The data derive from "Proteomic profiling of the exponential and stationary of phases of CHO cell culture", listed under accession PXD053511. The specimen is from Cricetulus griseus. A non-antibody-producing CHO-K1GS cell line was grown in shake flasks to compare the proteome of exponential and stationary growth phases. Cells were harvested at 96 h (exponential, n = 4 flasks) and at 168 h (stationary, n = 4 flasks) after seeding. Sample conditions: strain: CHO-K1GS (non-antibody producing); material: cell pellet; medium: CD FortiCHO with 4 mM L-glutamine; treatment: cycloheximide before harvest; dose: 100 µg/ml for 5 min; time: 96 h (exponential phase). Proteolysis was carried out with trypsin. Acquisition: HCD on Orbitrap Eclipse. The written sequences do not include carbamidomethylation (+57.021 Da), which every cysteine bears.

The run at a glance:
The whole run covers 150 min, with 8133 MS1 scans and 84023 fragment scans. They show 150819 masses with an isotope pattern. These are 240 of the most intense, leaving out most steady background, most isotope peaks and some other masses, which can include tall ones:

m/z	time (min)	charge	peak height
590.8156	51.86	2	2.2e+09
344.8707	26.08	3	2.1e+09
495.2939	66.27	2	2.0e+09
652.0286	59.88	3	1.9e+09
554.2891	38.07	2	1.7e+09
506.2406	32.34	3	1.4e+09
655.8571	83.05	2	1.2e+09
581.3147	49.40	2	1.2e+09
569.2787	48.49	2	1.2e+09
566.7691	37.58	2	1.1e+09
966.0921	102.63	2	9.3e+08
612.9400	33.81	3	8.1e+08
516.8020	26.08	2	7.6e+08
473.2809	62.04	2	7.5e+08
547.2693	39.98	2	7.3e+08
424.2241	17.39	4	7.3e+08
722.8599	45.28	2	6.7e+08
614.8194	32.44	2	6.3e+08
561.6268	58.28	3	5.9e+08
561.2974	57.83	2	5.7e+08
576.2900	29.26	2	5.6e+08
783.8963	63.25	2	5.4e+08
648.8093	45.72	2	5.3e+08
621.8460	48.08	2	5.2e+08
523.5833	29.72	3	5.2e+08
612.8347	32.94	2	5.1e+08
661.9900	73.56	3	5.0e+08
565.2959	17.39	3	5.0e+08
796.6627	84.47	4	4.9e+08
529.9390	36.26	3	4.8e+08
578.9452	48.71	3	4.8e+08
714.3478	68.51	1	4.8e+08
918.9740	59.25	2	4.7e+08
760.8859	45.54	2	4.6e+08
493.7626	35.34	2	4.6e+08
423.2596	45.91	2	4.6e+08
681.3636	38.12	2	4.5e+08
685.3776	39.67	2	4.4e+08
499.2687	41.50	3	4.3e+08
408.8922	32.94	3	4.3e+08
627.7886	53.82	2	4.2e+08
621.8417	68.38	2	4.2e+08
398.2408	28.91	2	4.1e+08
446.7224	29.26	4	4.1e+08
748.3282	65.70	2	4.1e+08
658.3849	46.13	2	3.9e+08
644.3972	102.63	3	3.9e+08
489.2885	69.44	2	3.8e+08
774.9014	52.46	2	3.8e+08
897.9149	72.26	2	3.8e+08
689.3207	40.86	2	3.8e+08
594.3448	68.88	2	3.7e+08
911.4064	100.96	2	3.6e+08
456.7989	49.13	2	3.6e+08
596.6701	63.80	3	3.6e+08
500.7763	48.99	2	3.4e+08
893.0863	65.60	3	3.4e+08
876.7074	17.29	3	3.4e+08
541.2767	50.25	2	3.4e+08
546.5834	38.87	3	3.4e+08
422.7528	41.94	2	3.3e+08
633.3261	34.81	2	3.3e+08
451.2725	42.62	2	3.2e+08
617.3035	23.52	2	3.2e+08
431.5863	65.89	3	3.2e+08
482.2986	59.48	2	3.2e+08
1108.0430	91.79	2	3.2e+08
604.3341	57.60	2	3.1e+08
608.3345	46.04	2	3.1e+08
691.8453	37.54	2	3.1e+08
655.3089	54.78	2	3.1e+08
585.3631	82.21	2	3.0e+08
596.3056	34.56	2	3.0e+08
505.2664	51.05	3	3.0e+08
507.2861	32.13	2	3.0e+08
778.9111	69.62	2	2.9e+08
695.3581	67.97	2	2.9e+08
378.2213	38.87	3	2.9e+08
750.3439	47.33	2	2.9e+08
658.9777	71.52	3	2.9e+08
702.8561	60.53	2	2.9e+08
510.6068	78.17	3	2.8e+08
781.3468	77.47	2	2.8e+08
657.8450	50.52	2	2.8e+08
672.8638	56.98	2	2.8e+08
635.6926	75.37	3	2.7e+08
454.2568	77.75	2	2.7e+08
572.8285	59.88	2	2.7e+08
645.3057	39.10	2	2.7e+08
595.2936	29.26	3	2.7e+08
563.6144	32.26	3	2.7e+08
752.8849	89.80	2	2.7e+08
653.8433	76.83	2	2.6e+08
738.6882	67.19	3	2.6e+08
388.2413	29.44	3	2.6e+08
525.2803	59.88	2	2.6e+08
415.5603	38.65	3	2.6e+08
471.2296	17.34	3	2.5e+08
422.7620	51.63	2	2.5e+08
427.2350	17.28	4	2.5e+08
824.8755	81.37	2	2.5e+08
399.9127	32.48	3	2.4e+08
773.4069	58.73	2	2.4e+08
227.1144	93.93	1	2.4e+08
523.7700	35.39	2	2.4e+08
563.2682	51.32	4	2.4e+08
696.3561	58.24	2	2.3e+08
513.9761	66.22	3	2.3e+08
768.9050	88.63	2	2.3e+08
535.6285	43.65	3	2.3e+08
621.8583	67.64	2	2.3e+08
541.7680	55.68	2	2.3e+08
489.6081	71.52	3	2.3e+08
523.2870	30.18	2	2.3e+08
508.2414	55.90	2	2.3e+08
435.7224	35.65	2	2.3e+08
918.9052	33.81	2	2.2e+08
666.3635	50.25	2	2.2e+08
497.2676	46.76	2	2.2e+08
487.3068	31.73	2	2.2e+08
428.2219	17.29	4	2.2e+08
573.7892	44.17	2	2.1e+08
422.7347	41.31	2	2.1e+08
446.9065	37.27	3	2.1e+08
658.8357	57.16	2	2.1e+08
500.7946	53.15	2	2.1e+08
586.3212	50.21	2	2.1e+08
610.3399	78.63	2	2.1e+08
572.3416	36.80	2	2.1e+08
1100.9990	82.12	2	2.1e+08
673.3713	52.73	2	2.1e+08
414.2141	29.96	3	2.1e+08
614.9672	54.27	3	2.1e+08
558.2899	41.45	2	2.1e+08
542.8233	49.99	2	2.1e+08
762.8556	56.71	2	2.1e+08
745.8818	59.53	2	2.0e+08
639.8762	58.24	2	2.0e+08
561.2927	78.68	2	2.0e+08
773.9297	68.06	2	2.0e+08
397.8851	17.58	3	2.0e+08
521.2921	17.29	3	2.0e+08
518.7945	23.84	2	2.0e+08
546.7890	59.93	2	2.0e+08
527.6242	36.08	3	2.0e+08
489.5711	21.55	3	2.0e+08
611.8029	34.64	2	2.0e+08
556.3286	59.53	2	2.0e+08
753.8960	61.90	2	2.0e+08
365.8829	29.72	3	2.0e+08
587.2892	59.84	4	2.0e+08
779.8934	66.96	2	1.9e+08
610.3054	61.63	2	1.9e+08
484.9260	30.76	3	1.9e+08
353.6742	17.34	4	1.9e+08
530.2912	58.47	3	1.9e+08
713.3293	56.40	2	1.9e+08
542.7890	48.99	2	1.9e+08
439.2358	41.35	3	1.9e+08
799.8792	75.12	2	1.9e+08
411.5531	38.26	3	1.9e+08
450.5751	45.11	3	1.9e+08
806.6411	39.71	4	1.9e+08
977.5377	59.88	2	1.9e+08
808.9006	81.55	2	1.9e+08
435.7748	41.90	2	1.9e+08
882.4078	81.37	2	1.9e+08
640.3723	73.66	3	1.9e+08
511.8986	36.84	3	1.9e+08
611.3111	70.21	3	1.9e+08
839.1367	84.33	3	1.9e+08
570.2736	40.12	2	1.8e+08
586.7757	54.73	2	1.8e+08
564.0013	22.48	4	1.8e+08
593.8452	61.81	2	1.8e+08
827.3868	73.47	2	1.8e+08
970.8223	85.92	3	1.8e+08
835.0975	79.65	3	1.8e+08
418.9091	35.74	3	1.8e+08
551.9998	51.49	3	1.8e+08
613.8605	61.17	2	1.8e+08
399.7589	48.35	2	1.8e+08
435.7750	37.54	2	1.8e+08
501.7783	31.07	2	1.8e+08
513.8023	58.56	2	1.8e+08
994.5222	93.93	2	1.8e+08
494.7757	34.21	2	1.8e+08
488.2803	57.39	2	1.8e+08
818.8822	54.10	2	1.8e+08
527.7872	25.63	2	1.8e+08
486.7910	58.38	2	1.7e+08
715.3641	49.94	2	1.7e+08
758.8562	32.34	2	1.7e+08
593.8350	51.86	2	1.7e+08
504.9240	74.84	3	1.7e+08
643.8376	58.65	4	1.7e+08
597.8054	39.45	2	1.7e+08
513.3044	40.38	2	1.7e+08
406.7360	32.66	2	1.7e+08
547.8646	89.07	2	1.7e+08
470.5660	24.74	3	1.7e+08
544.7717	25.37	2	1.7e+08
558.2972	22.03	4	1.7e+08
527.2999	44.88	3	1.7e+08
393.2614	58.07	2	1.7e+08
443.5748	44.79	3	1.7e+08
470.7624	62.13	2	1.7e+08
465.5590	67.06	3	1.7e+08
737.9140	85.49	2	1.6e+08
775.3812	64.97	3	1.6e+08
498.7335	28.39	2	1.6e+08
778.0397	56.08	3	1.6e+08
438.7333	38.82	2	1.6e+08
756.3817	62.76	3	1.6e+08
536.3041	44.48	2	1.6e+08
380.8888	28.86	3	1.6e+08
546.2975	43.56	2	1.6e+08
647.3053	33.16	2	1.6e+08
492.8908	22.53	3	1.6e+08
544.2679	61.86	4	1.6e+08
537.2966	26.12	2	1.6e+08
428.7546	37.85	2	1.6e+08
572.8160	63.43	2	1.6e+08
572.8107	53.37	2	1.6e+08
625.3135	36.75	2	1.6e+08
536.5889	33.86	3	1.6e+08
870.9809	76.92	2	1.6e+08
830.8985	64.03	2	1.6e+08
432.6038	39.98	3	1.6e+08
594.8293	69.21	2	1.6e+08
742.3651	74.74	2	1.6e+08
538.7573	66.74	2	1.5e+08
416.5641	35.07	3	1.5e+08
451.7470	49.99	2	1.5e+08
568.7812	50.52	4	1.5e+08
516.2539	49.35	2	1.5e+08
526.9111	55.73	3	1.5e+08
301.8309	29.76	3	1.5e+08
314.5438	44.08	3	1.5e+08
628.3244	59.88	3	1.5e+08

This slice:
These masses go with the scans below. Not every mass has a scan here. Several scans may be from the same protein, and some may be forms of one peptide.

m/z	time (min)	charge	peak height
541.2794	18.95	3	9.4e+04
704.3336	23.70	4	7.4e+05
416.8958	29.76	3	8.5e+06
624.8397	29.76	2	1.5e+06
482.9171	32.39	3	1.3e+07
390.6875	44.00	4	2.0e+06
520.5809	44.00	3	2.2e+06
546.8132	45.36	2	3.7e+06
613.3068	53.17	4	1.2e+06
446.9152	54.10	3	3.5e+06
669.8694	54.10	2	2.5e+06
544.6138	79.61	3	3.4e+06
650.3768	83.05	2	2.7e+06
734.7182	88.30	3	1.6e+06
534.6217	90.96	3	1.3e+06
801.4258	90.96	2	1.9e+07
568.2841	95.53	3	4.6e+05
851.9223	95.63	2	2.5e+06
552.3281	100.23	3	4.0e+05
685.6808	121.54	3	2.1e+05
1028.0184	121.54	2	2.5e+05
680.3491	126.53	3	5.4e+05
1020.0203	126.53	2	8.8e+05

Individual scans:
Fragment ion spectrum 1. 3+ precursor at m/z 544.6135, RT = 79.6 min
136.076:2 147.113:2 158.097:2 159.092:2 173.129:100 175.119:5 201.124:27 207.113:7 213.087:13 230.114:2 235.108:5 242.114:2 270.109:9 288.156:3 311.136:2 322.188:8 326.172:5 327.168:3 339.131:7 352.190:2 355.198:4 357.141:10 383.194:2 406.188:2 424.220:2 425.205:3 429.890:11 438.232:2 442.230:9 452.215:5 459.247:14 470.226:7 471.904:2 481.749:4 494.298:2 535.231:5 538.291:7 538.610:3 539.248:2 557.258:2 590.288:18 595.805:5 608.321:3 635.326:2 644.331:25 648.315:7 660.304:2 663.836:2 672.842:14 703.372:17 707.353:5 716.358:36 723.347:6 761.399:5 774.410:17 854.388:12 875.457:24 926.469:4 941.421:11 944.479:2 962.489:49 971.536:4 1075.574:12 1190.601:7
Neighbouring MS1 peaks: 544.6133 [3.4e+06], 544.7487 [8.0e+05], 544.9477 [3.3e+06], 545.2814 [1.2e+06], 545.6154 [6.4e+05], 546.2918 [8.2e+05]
Fragment assignments:
- 147.113: y(1)
- 1190.601: y(11)
- 595.805: y(11)^2+
- 644.331: y(12)^2+
- 672.842: y(13)^2+
- 716.358: y(14)^2+
- 201.124: b(2)
- 288.156: b(3)
- 442.230: b(5)
- 761.399: y(7)-17
- 635.326: y(12)-18^2+
- 663.836: y(13)-18^2+
- 707.353: y(14)-18^2+
- 327.168: b(4)-18
- 424.220: b(5)-18
- 173.129: a(2)
- 538.610: prec-18^3+
- 242.114: internal SGP
Candidate: LSSGPSSHTTKLSDSK
Assignment confidence: 0.90
From: LOW QUALITY PROTEIN: C2 calcium-dependent domain-containing protein 6 isoform X2 (C2cd6, A0A9J7GS73)
Apparently also in the isolation window: FSMDFWQK (2+), giving b(2) 235.108, y(4) 608.321, y(5) 723.347, y(6) 854.388, y(7) 941.421

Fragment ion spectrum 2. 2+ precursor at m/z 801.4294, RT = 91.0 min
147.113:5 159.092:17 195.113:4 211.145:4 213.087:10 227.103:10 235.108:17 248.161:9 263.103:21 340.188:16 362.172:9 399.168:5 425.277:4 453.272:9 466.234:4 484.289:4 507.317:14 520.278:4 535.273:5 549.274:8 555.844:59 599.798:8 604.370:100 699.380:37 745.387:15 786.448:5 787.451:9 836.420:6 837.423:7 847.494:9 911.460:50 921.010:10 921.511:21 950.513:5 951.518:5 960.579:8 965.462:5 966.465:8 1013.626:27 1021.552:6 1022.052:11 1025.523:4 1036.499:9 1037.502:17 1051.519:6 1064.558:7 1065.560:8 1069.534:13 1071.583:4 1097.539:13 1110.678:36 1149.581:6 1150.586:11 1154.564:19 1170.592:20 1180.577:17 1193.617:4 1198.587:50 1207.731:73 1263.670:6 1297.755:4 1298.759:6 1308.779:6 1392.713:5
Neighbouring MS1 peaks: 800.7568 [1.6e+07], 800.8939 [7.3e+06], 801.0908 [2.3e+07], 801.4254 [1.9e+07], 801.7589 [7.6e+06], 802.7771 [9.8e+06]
Fragment assignments:
- 147.113: y(1)
- 248.161: y(2)
- 466.234: y(4)
- 836.420: y(8)
- 965.462: y(9)
- 1036.499: y(10)
- 1149.581: y(11)
- 211.145: b(2)
- 340.188: b(3)
- 453.272: b(4)
- 362.172: y(3)-17
- 425.277: a(4)
Candidate: IPELLAEGVVDSMTK
Assignment confidence: 0.90
From: Leukocyte elastase inhibitor (Serpinb1, G3GWX6)

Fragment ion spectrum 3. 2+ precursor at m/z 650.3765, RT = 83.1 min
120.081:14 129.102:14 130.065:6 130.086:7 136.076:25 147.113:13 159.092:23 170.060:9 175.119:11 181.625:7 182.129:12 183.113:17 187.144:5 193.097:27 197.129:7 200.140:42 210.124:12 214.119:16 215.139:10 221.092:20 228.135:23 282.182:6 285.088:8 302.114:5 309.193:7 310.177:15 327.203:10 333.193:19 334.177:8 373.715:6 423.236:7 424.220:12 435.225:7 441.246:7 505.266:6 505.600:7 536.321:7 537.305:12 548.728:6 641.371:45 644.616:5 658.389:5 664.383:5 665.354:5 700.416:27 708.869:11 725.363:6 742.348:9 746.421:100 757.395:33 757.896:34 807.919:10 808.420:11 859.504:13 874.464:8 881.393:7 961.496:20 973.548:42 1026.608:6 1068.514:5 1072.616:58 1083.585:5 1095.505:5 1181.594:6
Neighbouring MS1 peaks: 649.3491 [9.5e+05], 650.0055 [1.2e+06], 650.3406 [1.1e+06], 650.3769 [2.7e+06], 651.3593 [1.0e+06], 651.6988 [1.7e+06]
Fragment assignments:
- 175.119: y(1)
- 746.421: y(6)
- 373.715: y(6)^2+
- 859.504: y(7)
- 973.548: y(8)
- 1072.616: y(9)
- 228.135: b(2)
- 327.203: b(3)
- 441.246: b(4)
- 210.124: b(2)-18
- 309.193: b(3)-18
- 310.177: b(3)-17
- 423.236: b(4)-18
- 424.220: b(4)-17
- 536.321: b(5)-18
- 537.305: b(5)-17
- 200.140: a(2)
- 641.371: prec-18^2+
- 214.119: internal VN
- 120.081: imm(F)
Candidate: QVVNIPS[+27.9949]FIVR
Assignment confidence: 0.85
From: Small ribosomal subunit protein uS4 (Rps9, A0A3L7H764)

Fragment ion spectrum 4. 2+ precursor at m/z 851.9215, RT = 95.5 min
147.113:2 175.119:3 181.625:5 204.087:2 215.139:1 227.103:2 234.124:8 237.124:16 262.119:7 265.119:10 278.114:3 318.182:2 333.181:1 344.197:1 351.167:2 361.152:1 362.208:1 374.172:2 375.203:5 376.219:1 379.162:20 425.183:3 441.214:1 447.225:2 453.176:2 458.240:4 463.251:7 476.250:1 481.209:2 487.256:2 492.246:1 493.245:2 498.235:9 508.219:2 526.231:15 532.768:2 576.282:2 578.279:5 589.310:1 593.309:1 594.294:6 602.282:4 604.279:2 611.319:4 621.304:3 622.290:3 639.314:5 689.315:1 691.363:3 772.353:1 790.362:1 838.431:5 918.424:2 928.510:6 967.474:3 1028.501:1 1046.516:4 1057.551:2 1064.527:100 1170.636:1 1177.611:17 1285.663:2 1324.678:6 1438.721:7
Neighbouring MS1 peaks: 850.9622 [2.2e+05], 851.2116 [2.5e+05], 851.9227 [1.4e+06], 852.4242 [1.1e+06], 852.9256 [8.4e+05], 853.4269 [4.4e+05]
Fragment assignments:
- 147.113: y(1)
- 376.219: y(3)
- 463.251: y(4)
- 578.279: y(5)
- 691.363: y(6)
- 838.431: y(7)
- 967.474: y(8)
- 1064.527: y(9)
- 532.768: y(9)^2+
- 1177.611: y(10)
- 589.310: y(10)^2+
- 1324.678: y(11)
- 1438.721: y(12)
- 265.119: b(2)
- 379.162: b(3)
- 526.231: b(4)
- 639.314: b(5)
- 1046.516: y(9)-18
- 361.152: b(3)-18
- 508.219: b(4)-18
- 621.304: b(5)-18
- 622.290: b(5)-17
- 237.124: a(2)
- 351.167: a(3)
- 498.235: a(4)
- 611.319: a(5)
- 227.103: internal PE
- 234.124: internal NF-28
- 262.119: internal NF
- 278.114: internal YN
- 374.172: internal PEF
- 375.203: internal NFL
- 425.183: internal YNF
- 487.256: internal FLPE
- 602.282: internal PEFLD
- 689.315: internal PEFLDS
Candidate: TYNFLPEFLDSTQK
Assignment confidence: 0.99
From: Leukocyte elastase inhibitor (Serpinb1, G3GWX6)

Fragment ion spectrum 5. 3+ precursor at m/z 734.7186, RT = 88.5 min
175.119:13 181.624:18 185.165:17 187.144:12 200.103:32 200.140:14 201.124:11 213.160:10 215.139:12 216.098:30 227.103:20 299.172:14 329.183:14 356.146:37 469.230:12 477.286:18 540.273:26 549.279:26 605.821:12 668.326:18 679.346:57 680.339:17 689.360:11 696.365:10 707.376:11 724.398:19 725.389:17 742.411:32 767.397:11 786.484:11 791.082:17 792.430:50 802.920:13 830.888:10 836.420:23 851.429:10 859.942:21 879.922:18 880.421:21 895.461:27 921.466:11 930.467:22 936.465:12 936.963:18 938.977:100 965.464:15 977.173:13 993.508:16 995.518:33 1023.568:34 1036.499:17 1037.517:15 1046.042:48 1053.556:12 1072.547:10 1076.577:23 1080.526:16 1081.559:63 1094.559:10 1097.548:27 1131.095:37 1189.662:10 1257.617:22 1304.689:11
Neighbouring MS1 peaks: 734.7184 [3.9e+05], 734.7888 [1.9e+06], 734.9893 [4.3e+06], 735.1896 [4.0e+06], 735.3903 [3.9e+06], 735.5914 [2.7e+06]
Relative to scan 2, this peptide measures about 600.29 Da heavier. The peaks in common include scan 2's y(8), y(9) and y(10). Moved by the same mass: scan 2's b(4) to 1053.556 (b(10) here).
Fragment assignments:
- 680.339: y(6)
- 836.420: y(8)
- 965.464: y(9)
- 1036.499: y(10)
- 696.365: y(13)^2+
- 1053.556: b(10)
- 792.430: y(15)-18^2+
- 802.920: b(16)-17^2+
- 859.942: b(17)-18^2+
Candidate: GQTEGKIPELLAEGVVDSMTK
Assignment confidence: 0.90
From: Leukocyte elastase inhibitor (Serpinb1, G3GWX6)
Apparently also in the isolation window: QSKPVTTPEEIAQVATISANGDKDIGNIISDAMKK (5+), giving b(2) 216.098, y(4) 477.286, y(6) 679.346, b(7) 742.411, y(10) 1076.577, b(10) 1097.548, y(11) 1189.662, y(12) 1304.689

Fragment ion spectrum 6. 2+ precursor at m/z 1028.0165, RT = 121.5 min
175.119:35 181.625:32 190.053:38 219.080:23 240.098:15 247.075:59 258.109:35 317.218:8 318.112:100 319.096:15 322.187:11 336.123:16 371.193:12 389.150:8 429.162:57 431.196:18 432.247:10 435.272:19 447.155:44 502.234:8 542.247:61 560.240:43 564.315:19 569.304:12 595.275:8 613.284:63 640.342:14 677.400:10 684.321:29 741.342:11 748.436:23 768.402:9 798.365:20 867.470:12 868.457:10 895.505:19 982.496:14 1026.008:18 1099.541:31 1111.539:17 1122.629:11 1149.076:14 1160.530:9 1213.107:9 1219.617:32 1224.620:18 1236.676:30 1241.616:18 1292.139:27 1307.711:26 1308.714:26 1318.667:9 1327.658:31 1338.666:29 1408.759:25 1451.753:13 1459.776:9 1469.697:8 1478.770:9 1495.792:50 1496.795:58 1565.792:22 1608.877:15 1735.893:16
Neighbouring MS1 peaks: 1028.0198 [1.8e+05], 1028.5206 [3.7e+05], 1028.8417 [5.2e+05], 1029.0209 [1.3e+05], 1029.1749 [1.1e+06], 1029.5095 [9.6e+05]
Fragment assignments:
- 175.119: y(1)
- 322.187: y(2)
- 435.272: y(3)
- 564.315: y(4)
- 677.400: y(5)
- 748.436: y(6)
- 895.505: y(7)
- 1122.629: y(9)
- 1236.676: y(10)
- 1307.711: y(11)
- 1408.759: y(12)
- 1495.792: y(13)
- 1608.877: y(14)
- 190.053: b(1)
- 319.096: b(2)
- 447.155: b(3)
- 560.240: b(4)
- 1160.530: b(10)
- 1478.770: y(13)-17
- 684.321: b(6)-64
- 371.193: internal EQL
- 1308.714: y(11) isotope
- 1496.795: y(13) isotope
Candidate: [+42.0106]-M[+15.9949]EQLSTANNLFALELFR
Assignment confidence: 0.99
From: Leukocyte elastase inhibitor (Serpinb1, G3GWX6)

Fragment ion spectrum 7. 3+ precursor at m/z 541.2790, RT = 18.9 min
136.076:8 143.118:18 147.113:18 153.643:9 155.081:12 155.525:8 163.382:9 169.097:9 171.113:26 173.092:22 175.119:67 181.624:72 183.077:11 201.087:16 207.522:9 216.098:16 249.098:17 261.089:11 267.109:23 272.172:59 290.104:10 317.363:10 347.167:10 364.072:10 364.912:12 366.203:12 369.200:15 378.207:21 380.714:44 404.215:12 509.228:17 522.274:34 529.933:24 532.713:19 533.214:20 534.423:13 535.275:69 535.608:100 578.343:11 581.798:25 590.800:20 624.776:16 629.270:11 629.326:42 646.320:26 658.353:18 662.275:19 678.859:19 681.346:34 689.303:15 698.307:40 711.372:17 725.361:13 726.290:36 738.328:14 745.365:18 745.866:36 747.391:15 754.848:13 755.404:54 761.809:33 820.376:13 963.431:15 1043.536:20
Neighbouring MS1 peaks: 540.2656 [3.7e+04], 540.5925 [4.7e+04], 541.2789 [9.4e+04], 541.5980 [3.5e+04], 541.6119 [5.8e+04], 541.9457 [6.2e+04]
Fragment assignments:
- 147.113: y(1)
- 404.215: y(3)
- 380.714: y(6)^2+
- 1043.536: y(9)
- 522.274: y(9)^2+
- 590.800: y(10)^2+
- 711.372: y(12)^2+
- 201.087: b(2)
- 581.798: y(10)-18^2+
- 646.320: y(11)-17^2+
- 183.077: b(2)-18
- 173.092: a(2)
- 535.275: prec-18^3+
- 535.608: prec-17^3+
Candidate: EAIQHPADDKLQEK
Assignment confidence: 0.99
From: CYFIP-related Rac1 interactor B isoform X1 (LOC103162975, A0A9J7K1S0)

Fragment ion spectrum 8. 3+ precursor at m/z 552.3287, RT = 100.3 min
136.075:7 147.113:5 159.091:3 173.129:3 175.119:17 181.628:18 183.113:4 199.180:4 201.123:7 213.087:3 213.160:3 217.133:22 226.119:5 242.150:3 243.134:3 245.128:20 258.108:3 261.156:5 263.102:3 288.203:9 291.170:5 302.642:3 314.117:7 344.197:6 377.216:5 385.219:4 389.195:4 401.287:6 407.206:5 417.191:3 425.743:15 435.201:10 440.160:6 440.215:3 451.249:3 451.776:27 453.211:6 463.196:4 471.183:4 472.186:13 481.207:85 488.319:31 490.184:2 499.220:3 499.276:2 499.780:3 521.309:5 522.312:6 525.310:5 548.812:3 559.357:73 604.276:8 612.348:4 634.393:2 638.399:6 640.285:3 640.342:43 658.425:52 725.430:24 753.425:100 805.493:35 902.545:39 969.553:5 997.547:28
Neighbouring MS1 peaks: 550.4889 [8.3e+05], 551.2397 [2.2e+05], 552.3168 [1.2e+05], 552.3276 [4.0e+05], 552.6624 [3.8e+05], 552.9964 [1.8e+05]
Fragment assignments:
- 175.119: y(1)
- 288.203: y(2)
- 401.287: y(3)
- 488.319: y(4)
- 559.357: y(5)
- 658.425: y(6)
- 805.493: y(7)
- 902.545: y(8)
- 451.776: y(8)^2+
- 385.219: b(3)
- 640.342: b(6)
- 753.425: b(7)
- 377.216: b(7)^2+
- 425.743: b(8)^2+
- 997.547: b(9)
- 499.276: b(9)^2+
- 548.812: b(10)^2+
- 201.123: a(2)
- 612.348: a(6)
- 725.430: a(7)
- 969.553: a(9)
- 217.133: internal PF-28
- 245.128: internal PF
- 344.197: internal PFV
- 499.780: b(9)^2+ isotope
Candidate: DLRPSALPFVASLIR
Assignment confidence: 0.99
From: Transformation/transcription domain-associated protein (A0A8C2QIH1)

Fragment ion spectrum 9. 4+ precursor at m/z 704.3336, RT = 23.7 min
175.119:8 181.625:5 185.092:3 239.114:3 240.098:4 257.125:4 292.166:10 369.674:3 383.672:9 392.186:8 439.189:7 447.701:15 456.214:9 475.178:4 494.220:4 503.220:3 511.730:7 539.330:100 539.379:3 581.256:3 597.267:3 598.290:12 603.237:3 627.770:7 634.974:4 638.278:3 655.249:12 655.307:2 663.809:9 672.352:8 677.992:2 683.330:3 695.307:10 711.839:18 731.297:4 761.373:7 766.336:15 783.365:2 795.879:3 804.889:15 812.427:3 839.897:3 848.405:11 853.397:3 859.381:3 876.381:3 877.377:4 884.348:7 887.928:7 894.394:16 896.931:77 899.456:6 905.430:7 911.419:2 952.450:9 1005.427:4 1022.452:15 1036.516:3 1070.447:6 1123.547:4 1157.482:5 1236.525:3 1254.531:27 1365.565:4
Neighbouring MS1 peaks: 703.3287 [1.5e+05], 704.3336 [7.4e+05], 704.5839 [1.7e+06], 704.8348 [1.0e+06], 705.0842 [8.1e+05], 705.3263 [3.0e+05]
Fragment assignments:
- 175.119: y(1)
- 539.330: y(5)
- 812.427: y(8)
- 899.456: y(9)
- 1036.516: y(10)
- 1123.547: y(11)
- 683.330: y(13)^2+
- 711.839: y(14)^2+
- 761.373: y(15)^2+
- 804.889: y(16)^2+
- 848.405: y(17)^2+
- 896.931: y(18)^2+
- 598.290: y(18)^3+
- 292.166: b(2)
- 494.220: b(4)
- 581.256: b(5)
- 638.278: b(6)
- 766.336: b(7)
- 383.672: b(7)^2+
- 894.394: b(8)
- 447.701: b(8)^2+
- 1022.452: b(9)
- 511.730: b(9)^2+
- 795.879: y(16)-18^2+
- 839.897: y(17)-17^2+
- 887.928: y(18)-18^2+
- 952.450: y(19)-17^2+
- 876.381: b(8)-18
- 439.189: b(8)-17^2+
- 1005.427: b(9)-17
- 503.220: b(9)-17^2+
- 185.092: internal PS
- 257.125: internal QQ
Candidate: YKSDSGQQQPSSVGNQSHSASDPGPIR
Assignment confidence: 0.99
From: Transformation/transcription domain-associated protein (A0A8C2QIH1)

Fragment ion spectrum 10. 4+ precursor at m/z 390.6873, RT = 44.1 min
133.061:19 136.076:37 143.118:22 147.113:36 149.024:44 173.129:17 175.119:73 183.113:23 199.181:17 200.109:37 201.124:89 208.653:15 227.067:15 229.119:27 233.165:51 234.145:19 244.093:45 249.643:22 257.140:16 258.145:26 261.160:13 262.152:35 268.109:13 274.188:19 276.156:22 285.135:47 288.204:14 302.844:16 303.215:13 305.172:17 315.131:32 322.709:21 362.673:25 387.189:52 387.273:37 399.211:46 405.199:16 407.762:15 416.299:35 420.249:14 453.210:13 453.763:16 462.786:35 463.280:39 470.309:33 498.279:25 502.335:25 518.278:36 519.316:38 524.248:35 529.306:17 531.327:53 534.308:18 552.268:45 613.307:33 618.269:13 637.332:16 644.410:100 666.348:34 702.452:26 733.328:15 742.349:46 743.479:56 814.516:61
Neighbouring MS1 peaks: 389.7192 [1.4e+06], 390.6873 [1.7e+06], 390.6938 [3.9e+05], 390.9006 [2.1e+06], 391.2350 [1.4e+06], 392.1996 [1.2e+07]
Fragment assignments:
- 175.119: y(1)
- 262.152: y(2)
- 399.211: y(3)
- 200.109: y(3)^2+
- 498.279: y(4)
- 249.643: y(4)^2+
- 613.307: y(5)
- 742.349: y(6)
- 362.673: y(6)-18^2+
Candidate: TFHFDAVEDVHSR
Assignment confidence: 0.99
From: Leukocyte elastase inhibitor (Serpinb1, G3GWX6)

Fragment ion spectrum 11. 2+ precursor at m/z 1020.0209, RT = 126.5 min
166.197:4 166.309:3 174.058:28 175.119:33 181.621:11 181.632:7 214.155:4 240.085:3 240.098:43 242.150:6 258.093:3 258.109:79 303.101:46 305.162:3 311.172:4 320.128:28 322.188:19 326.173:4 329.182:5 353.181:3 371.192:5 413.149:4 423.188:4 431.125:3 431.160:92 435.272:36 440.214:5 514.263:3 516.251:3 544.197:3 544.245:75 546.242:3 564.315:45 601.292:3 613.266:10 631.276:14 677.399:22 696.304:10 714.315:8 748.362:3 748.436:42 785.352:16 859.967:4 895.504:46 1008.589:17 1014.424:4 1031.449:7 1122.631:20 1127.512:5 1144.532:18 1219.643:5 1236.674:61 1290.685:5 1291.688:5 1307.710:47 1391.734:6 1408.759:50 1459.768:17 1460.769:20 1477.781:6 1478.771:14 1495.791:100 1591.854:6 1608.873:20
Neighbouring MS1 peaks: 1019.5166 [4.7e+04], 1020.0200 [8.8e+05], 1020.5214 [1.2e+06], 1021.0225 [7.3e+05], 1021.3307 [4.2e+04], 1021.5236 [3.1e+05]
Against scan 6, the neutral mass is about 15.99 Da lighter. The peaks in common include that scan's y(6), y(7), y(9), y(10), y(11), y(12), y(13) and y(14). Moved by the same mass: that scan's b(1) to 174.058, b(2) to 303.101, b(3) to 431.160, b(4) to 544.245, b(10) to 1144.532.
Fragment assignments:
- 175.119: y(1)
- 322.188: y(2)
- 435.272: y(3)
- 564.315: y(4)
- 677.399: y(5)
- 748.436: y(6)
- 895.504: y(7)
- 1008.589: y(8)
- 1122.631: y(9)
- 1236.674: y(10)
- 1307.710: y(11)
- 1408.759: y(12)
- 1495.791: y(13)
- 1608.873: y(14)
- 174.058: b(1)
- 303.101: b(2)
- 431.160: b(3)
- 544.245: b(4)
- 631.276: b(5)
- 1031.449: b(9)
- 1144.532: b(10)
- 305.162: y(2)-17
- 1219.643: y(10)-17
- 1290.685: y(11)-17
- 1391.734: y(12)-17
- 1477.781: y(13)-18
- 1478.771: y(13)-17
- 1591.854: y(14)-17
- 859.967: y(15)-18^2+
- 413.149: b(3)-18
- 613.266: b(5)-18
- 714.315: b(6)-18
- 785.352: b(7)-18
- 1014.424: b(9)-17
- 1127.512: b(10)-17
- 516.251: a(4)
- 214.155: internal QL-28
- 240.098: internal EQ-18
- 242.150: internal QL
- 258.109: internal EQ
- 311.172: internal QLS-18
- 329.182: internal QLS
- 353.181: internal EQL-18
- 371.192: internal EQL
- 1291.688: y(11)-17 isotope
Candidate: [+42.0106]-MEQLSTANNLFALELFR
Assignment confidence: 0.99
From: Leukocyte elastase inhibitor (Serpinb1, G3GWX6)

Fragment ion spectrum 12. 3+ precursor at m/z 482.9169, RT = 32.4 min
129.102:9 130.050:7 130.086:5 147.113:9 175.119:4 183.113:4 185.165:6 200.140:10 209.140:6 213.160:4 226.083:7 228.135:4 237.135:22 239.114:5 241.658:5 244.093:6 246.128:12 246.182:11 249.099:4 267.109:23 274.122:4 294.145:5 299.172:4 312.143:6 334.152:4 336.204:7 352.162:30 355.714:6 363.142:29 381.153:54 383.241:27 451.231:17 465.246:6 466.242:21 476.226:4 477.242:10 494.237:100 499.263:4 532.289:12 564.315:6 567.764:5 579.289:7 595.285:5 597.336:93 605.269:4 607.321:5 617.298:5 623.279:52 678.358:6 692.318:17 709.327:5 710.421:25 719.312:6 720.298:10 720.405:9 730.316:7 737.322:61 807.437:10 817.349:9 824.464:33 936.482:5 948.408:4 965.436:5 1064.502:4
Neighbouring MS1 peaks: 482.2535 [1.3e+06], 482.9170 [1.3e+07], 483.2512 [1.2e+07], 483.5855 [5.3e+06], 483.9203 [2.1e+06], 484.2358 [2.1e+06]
Fragment assignments:
- 147.113: y(1)
- 246.182: y(2)
- 383.241: y(3)
- 241.658: y(4)^2+
- 597.336: y(5)
- 299.172: y(5)^2+
- 710.421: y(6)
- 355.714: y(6)^2+
- 824.464: y(7)
- 267.109: b(2)
- 381.153: b(3)
- 494.237: b(4)
- 623.279: b(5)
- 312.143: b(5)^2+
- 737.322: b(6)
- 965.436: b(8)
- 1064.502: b(9)
- 129.102: y(1)-18
- 130.086: y(1)-17
- 807.437: y(7)-17
- 936.482: y(8)-17
- 249.099: b(2)-18
- 363.142: b(3)-18
- 476.226: b(4)-18
- 605.269: b(5)-18
- 719.312: b(6)-18
- 720.298: b(6)-17
- 948.408: b(8)-17
- 239.114: a(2)
- 466.242: a(4)
- 595.285: a(5)
- 709.327: a(6)
- 477.242: prec-17^3+
- 200.140: internal NL-28
- 209.140: internal VH-28
- 226.083: internal EN-18
- 228.135: internal NL
- 237.135: internal VH
- 244.093: internal EN
- 336.204: internal VHV
- 352.162: internal DVH
- 451.231: internal DVHV
- 465.246: internal IDVH
Candidate: HENLENIDVHVK
Assignment confidence: 0.99
From: Leukocyte elastase inhibitor (Serpinb1, G3GWX6)

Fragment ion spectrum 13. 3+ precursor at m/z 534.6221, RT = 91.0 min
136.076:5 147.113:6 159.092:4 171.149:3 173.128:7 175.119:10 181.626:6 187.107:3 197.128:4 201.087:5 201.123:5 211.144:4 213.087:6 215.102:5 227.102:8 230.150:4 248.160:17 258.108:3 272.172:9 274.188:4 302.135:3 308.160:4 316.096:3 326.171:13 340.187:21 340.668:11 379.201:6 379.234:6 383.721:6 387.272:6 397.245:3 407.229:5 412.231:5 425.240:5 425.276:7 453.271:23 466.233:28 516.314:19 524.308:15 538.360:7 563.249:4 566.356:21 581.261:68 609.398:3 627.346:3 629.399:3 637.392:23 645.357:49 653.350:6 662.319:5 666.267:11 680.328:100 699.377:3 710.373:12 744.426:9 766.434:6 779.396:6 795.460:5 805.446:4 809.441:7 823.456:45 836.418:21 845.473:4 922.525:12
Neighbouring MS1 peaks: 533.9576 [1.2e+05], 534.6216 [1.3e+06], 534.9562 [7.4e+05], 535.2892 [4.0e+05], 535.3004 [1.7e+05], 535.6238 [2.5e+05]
The same neutral mass as scan 2, at another charge and at about the same time. The peaks in common include that scan's b(2), b(3), b(4), y(1), y(2), y(4) and y(8).
Fragment assignments:
- 147.113: y(1)
- 248.160: y(2)
- 379.201: y(3)
- 466.233: y(4)
- 581.261: y(5)
- 680.328: y(6)
- 340.668: y(6)^2+
- 779.396: y(7)
- 836.418: y(8)
- 211.144: b(2)
- 340.187: b(3)
- 453.271: b(4)
- 566.356: b(5)
- 637.392: b(6)
- 766.434: b(7)
- 823.456: b(8)
- 922.525: b(9)
- 230.150: y(2)-18
- 563.249: y(5)-18
- 662.319: y(6)-18
- 805.446: b(8)-18
- 425.276: a(4)
- 538.360: a(5)
- 609.398: a(6)
- 795.460: a(8)
- 187.107: internal VD-28
- 201.087: internal AE
- 215.102: internal VD
- 227.102: internal PE
- 258.108: internal AEG
- 302.135: internal VDS
- 524.308: internal PELLA
- 653.350: internal PELLAE
Candidate: IPELLAEGVVDSMTK
Assignment confidence: 0.98
From: Leukocyte elastase inhibitor (Serpinb1, G3GWX6)

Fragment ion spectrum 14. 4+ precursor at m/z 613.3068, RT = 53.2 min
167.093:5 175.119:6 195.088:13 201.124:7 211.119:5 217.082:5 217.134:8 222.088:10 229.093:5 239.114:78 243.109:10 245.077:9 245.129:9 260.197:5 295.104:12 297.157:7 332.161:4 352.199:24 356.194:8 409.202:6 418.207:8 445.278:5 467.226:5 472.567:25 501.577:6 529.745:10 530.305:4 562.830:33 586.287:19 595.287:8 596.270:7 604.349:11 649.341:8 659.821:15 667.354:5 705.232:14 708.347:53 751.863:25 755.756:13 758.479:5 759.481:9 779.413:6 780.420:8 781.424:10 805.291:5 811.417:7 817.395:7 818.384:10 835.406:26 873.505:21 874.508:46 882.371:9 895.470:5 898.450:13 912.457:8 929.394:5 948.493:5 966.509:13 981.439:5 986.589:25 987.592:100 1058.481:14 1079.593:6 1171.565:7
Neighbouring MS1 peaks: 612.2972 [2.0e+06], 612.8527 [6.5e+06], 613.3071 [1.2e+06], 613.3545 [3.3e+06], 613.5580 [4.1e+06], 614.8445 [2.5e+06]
Fragment assignments:
- 175.119: y(1)
- 530.305: y(4)
- 811.417: y(7)
- 898.450: y(8)
- 1058.481: y(9)
- 529.745: y(9)^2+
- 1171.565: y(10)
- 586.287: y(10)^2+
- 659.821: y(11)^2+
- 708.347: y(12)^2+
- 472.567: y(12)^3+
- 751.863: y(13)^2+
- 501.577: y(13)^3+
- 649.341: b(6)
- 835.406: b(8)
- 418.207: b(8)^2+
- 948.493: b(9)
- 239.114: b(2)-18
- 817.395: b(8)-18
- 818.384: b(8)-17
- 409.202: b(8)-18^2+
- 201.124: internal IS
- 217.134: internal PF-28
- 245.129: internal PF
- 332.161: internal SPF
- 356.194: internal QVQ
Candidate: QQHALAGEISPFLCSGSHQVQR
Assignment confidence: 0.99
From: Transformation/transcription domain-associated protein (A0A8C2QIH1)
Apparently also in the isolation window: THIDTVINALK (2+), giving y(2) 260.197, b(3) 352.199, y(4) 445.278, b(4) 467.226, y(7) 758.479, y(8) 873.505, y(9) 986.589

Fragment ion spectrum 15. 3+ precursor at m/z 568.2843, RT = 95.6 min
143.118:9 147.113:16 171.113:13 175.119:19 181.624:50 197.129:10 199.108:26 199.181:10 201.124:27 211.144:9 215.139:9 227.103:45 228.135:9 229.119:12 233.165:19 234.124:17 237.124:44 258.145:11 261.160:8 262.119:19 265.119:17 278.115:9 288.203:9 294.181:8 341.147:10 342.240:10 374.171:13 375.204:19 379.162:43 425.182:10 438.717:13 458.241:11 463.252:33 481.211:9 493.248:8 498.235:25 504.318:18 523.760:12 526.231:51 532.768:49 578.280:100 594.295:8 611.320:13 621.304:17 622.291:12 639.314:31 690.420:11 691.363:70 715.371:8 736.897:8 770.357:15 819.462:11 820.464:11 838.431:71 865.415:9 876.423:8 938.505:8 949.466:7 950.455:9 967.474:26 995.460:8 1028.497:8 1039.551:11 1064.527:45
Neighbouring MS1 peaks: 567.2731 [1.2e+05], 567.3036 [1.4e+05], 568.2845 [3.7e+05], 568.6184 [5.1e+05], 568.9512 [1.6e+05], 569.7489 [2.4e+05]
The same neutral mass as scan 4, at another charge and at about the same time. The peaks in common include that scan's y(1), y(4), y(5), y(6), y(7), y(8), y(9) and y(9)^2+.
Fragment assignments:
- 147.113: y(1)
- 463.252: y(4)
- 578.280: y(5)
- 691.363: y(6)
- 838.431: y(7)
- 967.474: y(8)
- 1064.527: y(9)
- 532.768: y(9)^2+
- 265.119: b(2)
- 379.162: b(3)
- 526.231: b(4)
- 639.314: b(5)
- 865.415: b(7)
- 258.145: y(2)-17
- 949.466: y(8)-18
- 950.455: y(8)-17
- 523.760: y(9)-18^2+
- 621.304: b(5)-18
- 622.291: b(5)-17
- 995.460: b(8)-17
- 237.124: a(2)
- 498.235: a(4)
- 611.320: a(5)
- 199.108: internal PE-28
- 201.124: internal LD-28
- 211.144: internal LP
- 227.103: internal PE
- 229.119: internal LD
- 233.165: internal FL-28
- 234.124: internal NF-28
- 261.160: internal FL
- 262.119: internal NF
- 278.115: internal YN
- 374.171: internal PEF
- 375.204: internal NFL
- 425.182: internal YNF
Candidate: TYNFLPEFLDSTQK
Assignment confidence: 0.99
From: Leukocyte elastase inhibitor (Serpinb1, G3GWX6)

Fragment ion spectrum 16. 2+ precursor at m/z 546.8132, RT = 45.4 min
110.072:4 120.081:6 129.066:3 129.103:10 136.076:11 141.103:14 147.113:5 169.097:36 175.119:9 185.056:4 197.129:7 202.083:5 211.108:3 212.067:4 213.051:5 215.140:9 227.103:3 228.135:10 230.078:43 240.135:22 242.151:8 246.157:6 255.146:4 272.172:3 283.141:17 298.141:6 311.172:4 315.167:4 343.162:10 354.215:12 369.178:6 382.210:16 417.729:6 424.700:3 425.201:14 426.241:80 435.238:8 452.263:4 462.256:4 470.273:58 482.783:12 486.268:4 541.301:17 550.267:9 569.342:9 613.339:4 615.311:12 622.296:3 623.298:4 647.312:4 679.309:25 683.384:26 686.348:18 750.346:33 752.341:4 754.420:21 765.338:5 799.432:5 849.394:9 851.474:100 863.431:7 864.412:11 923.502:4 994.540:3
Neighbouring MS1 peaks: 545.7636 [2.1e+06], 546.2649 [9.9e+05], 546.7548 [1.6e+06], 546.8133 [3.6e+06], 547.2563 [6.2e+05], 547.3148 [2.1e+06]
Fragment assignments:
- 175.119: y(1)
- 272.172: y(2)
- 470.273: y(4)
- 569.342: y(5)
- 683.384: y(6)
- 754.420: y(7)
- 851.474: y(8)
- 426.241: y(8)^2+
- 482.783: y(9)^2+
- 129.066: b(2)
- 242.151: b(3)
- 255.146: y(2)-17
- 452.263: y(4)-18
- 417.729: y(8)-17^2+
- 141.103: internal PA-28
- 169.097: internal PA
- 197.129: internal VP
- 283.141: internal PAN
- 311.172: internal NVP
- 382.210: internal PANV
Candidate: GALPANVPTPR
Assignment confidence: 0.99
From: Cleavage stimulation factor subunit 2 (H671_xg19947, A0A061HV68)
Apparently also in the isolation window: DNLAEDIM[+15.9949]R (2+), giving b(2) 230.078, b(3) 343.162, y(3) 435.238, y(4) 550.267, y(5) 679.309, y(6) 750.346, y(7) 863.431

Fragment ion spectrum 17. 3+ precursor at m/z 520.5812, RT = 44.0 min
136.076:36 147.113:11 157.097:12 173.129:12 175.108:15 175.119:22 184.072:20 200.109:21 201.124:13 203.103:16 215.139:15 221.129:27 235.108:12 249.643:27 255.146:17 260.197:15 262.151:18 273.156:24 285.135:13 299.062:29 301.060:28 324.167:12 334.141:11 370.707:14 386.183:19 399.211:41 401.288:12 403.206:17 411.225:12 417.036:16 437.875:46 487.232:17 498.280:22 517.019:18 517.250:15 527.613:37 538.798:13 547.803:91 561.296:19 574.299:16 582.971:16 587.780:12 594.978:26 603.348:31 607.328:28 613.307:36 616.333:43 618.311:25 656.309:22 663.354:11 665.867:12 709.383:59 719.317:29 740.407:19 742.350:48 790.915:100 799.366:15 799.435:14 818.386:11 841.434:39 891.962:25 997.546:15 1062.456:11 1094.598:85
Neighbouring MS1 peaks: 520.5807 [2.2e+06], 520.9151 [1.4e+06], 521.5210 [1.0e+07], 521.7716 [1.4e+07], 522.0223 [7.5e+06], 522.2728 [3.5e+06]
Same neutral mass as scan 10, at another charge and at about the same time. Shared peaks include scan 10's y(1), y(2), y(3), y(3)^2+, y(4), y(4)^2+, y(5) and y(6).
Fragment assignments:
- 175.119: y(1)
- 262.151: y(2)
- 399.211: y(3)
- 200.109: y(3)^2+
- 498.280: y(4)
- 249.643: y(4)^2+
- 613.307: y(5)
- 742.350: y(6)
- 587.780: y(10)^2+
- 656.309: y(11)^2+
- 437.875: y(11)^3+
- 386.183: b(3)
- 719.317: b(6)
- 818.386: b(7)
- 1062.456: b(9)
- 221.129: a(2)
- 324.167: internal VHS
- 334.141: internal FDA
Candidate: TFHFDAVEDVHSR
Assignment confidence: 0.99
From: Leukocyte elastase inhibitor (Serpinb1, G3GWX6)
Apparently also in the isolation window: GSGVTTYSVHPGTVHSDLIR (4+), giving y(3) 401.288, y(5) 603.348, y(6) 740.407, y(9) 997.546, y(10) 1094.598

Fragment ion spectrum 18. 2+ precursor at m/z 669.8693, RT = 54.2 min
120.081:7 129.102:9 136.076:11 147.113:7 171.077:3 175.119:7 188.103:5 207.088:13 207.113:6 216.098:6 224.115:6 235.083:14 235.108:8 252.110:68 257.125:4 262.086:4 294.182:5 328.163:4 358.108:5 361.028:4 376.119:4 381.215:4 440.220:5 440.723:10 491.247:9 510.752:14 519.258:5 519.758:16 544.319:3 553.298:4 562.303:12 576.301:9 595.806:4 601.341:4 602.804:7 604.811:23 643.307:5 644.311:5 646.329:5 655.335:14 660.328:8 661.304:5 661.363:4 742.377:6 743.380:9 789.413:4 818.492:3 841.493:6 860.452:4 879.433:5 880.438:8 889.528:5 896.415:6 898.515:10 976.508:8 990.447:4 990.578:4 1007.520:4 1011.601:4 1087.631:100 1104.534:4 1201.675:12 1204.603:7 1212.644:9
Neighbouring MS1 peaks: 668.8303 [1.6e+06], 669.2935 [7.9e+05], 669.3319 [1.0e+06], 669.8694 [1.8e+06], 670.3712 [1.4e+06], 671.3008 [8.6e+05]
Fragment assignments:
- 175.119: y(1)
- 818.492: y(7)
- 889.528: y(8)
- 990.578: y(9)
- 1087.631: y(10)
- 544.319: y(10)^2+
- 1201.675: y(11)
- 601.341: y(11)^2+
- 252.110: b(2)
- 235.083: b(2)-17
- 976.508: b(9)-18
- 224.115: a(2)
- 661.363: prec-17^2+
- 120.081: imm(F)
Candidate: HNPTANVLFLGR
Assignment confidence: 0.99
From: Leukocyte elastase inhibitor (Serpinb1, G3GWX6)

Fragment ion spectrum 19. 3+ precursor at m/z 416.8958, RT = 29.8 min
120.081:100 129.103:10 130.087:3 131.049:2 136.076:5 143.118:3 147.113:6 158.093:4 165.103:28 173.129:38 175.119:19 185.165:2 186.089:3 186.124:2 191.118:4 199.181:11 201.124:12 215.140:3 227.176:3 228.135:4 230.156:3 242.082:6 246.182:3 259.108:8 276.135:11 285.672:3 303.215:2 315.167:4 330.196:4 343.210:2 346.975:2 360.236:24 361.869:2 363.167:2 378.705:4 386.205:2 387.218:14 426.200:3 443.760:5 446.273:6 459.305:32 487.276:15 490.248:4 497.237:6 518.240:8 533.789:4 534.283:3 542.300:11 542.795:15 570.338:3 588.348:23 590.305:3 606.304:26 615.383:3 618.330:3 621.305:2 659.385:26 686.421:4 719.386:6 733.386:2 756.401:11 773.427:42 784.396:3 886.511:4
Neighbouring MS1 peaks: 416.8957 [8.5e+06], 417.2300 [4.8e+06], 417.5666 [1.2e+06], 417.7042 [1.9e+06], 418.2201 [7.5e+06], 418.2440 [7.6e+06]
Fragment assignments:
- 175.119: y(1)
- 303.215: y(2)
- 360.236: y(3)
- 459.305: y(4)
- 230.156: y(4)^2+
- 588.348: y(5)
- 659.385: y(6)
- 330.196: y(6)^2+
- 773.427: y(7)
- 387.218: y(7)^2+
- 886.511: y(8)
- 443.760: y(8)^2+
- 487.276: y(9)^2+
- 276.135: b(2)
- 363.167: b(3)
- 158.093: y(1)-17
- 343.210: y(3)-17
- 570.338: y(5)-18
- 285.672: y(5)-18^2+
- 756.401: y(7)-17
- 378.705: y(7)-17^2+
- 542.300: y(10)-18^2+
- 542.795: y(10)-17^2+
- 259.108: b(2)-17
- 173.129: internal SL-28
- 186.089: internal NA
- 186.124: internal GK
- 201.124: internal SL
- 228.135: internal LN
- 315.167: internal SLN
- 386.205: internal SLNA
- 120.081: imm(F)
Candidate: FQSLNAEVGKR
Assignment confidence: 0.99
From: Leukocyte elastase inhibitor (Serpinb1, G3GWX6)

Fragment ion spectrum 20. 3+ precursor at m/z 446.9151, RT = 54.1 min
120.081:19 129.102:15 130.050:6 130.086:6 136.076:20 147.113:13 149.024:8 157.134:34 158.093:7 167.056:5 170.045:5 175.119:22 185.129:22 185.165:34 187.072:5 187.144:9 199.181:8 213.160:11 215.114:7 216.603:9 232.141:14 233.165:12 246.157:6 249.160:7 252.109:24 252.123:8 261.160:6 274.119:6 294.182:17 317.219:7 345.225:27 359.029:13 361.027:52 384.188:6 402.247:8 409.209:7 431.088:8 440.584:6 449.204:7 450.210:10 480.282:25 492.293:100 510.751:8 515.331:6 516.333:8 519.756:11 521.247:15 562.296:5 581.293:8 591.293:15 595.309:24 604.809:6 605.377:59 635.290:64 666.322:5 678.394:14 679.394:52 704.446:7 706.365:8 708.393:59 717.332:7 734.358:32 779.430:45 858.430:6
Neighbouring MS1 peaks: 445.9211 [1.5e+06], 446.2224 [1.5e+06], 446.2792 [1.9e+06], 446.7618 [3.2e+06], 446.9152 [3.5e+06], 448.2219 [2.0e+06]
Fragment assignments:
- 175.119: y(1)
- 232.141: y(2)
- 345.225: y(3)
- 492.293: y(4)
- 605.377: y(5)
- 704.446: y(6)
- 252.109: b(2)
- 450.210: b(4)
- 521.247: b(5)
- 635.290: b(6)
- 734.358: b(7)
- 158.093: y(1)-17
- 215.114: y(2)-17
- 216.603: b(4)-18^2+
- 252.123: b(5)-18^2+
- 717.332: b(7)-17
- 706.365: a(7)
- 384.188: internal NPTA
- 120.081: imm(F)
Candidate: HNPTANVLFLGR
Assignment confidence: 0.99
From: Leukocyte elastase inhibitor (Serpinb1, G3GWX6)
Apparently also in the isolation window: LALDYGIK (2+), giving y(1) 147.113, b(2) 185.129, y(3) 317.219, y(4) 480.282, y(5) 595.309, y(6) 708.393, y(7) 779.430

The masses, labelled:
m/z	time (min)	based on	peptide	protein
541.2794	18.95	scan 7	EAIQHPADDKLQEK	CYFIP-related Rac1 interactor B isoform X1 (A0A9J7K1S0)
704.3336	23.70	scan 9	YKSDSGQQQPSSVGNQSHSASDPGPIR	Transformation/transcription domain-associated protein (A0A8C2QIH1)
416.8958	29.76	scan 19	FQSLNAEVGKR	Serpinb1
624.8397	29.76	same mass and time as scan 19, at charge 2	FQSLNAEVGKR	Serpinb1
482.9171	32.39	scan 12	HENLENIDVHVK	Serpinb1
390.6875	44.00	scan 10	TFHFDAVEDVHSR	Serpinb1
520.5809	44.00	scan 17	TFHFDAVEDVHSR	Serpinb1
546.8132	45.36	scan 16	GALPANVPTPR	Cleavage stimulation factor subunit 2 (A0A061HV68)
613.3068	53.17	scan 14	QQHALAGEISPFLCSGSHQVQR	Transformation/transcription domain-associated protein (A0A8C2QIH1)
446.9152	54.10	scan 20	HNPTANVLFLGR	Serpinb1
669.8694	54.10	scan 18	HNPTANVLFLGR	Serpinb1
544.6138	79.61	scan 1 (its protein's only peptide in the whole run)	LSSGPSSHTTKLSDSK	C2cd6 (rests on one peptide)
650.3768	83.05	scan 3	QVVNIPS[+27.9949]FIVR	Rps9
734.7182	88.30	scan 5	GQTEGKIPELLAEGVVDSMTK	Serpinb1
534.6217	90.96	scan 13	IPELLAEGVVDSMTK	Serpinb1
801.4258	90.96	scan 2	IPELLAEGVVDSMTK	Serpinb1
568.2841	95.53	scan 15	TYNFLPEFLDSTQK	Serpinb1
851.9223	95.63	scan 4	TYNFLPEFLDSTQK	Serpinb1
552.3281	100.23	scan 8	DLRPSALPFVASLIR	Transformation/transcription domain-associated protein (A0A8C2QIH1)
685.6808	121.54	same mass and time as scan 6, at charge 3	[+42.0106]-M[+15.9949]EQLSTANNLFALELFR	Serpinb1
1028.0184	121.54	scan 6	[+42.0106]-M[+15.9949]EQLSTANNLFALELFR	Serpinb1
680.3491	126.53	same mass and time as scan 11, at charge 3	[+42.0106]-MEQLSTANNLFALELFR	Serpinb1
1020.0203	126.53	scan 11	[+42.0106]-MEQLSTANNLFALELFR	Serpinb1

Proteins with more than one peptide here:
- Scans 2, 4, 5, 6, 10, 11, 12, 13, 15, 17, 18, 19 and 20: 8 peptides of Leukocyte elastase inhibitor (Serpinb1, G3GWX6). These scans cover residues 1-17, 57-80, 97-110, 138-158, 261-272 and 364-375 of its 379 residues.
- Scans 8, 9 and 14: 3 peptides of Transformation/transcription domain-associated protein (A0A8C2QIH1). These scans cover residues 1034-1048, 2627-2648 and 3256-3282 of its 3849 residues.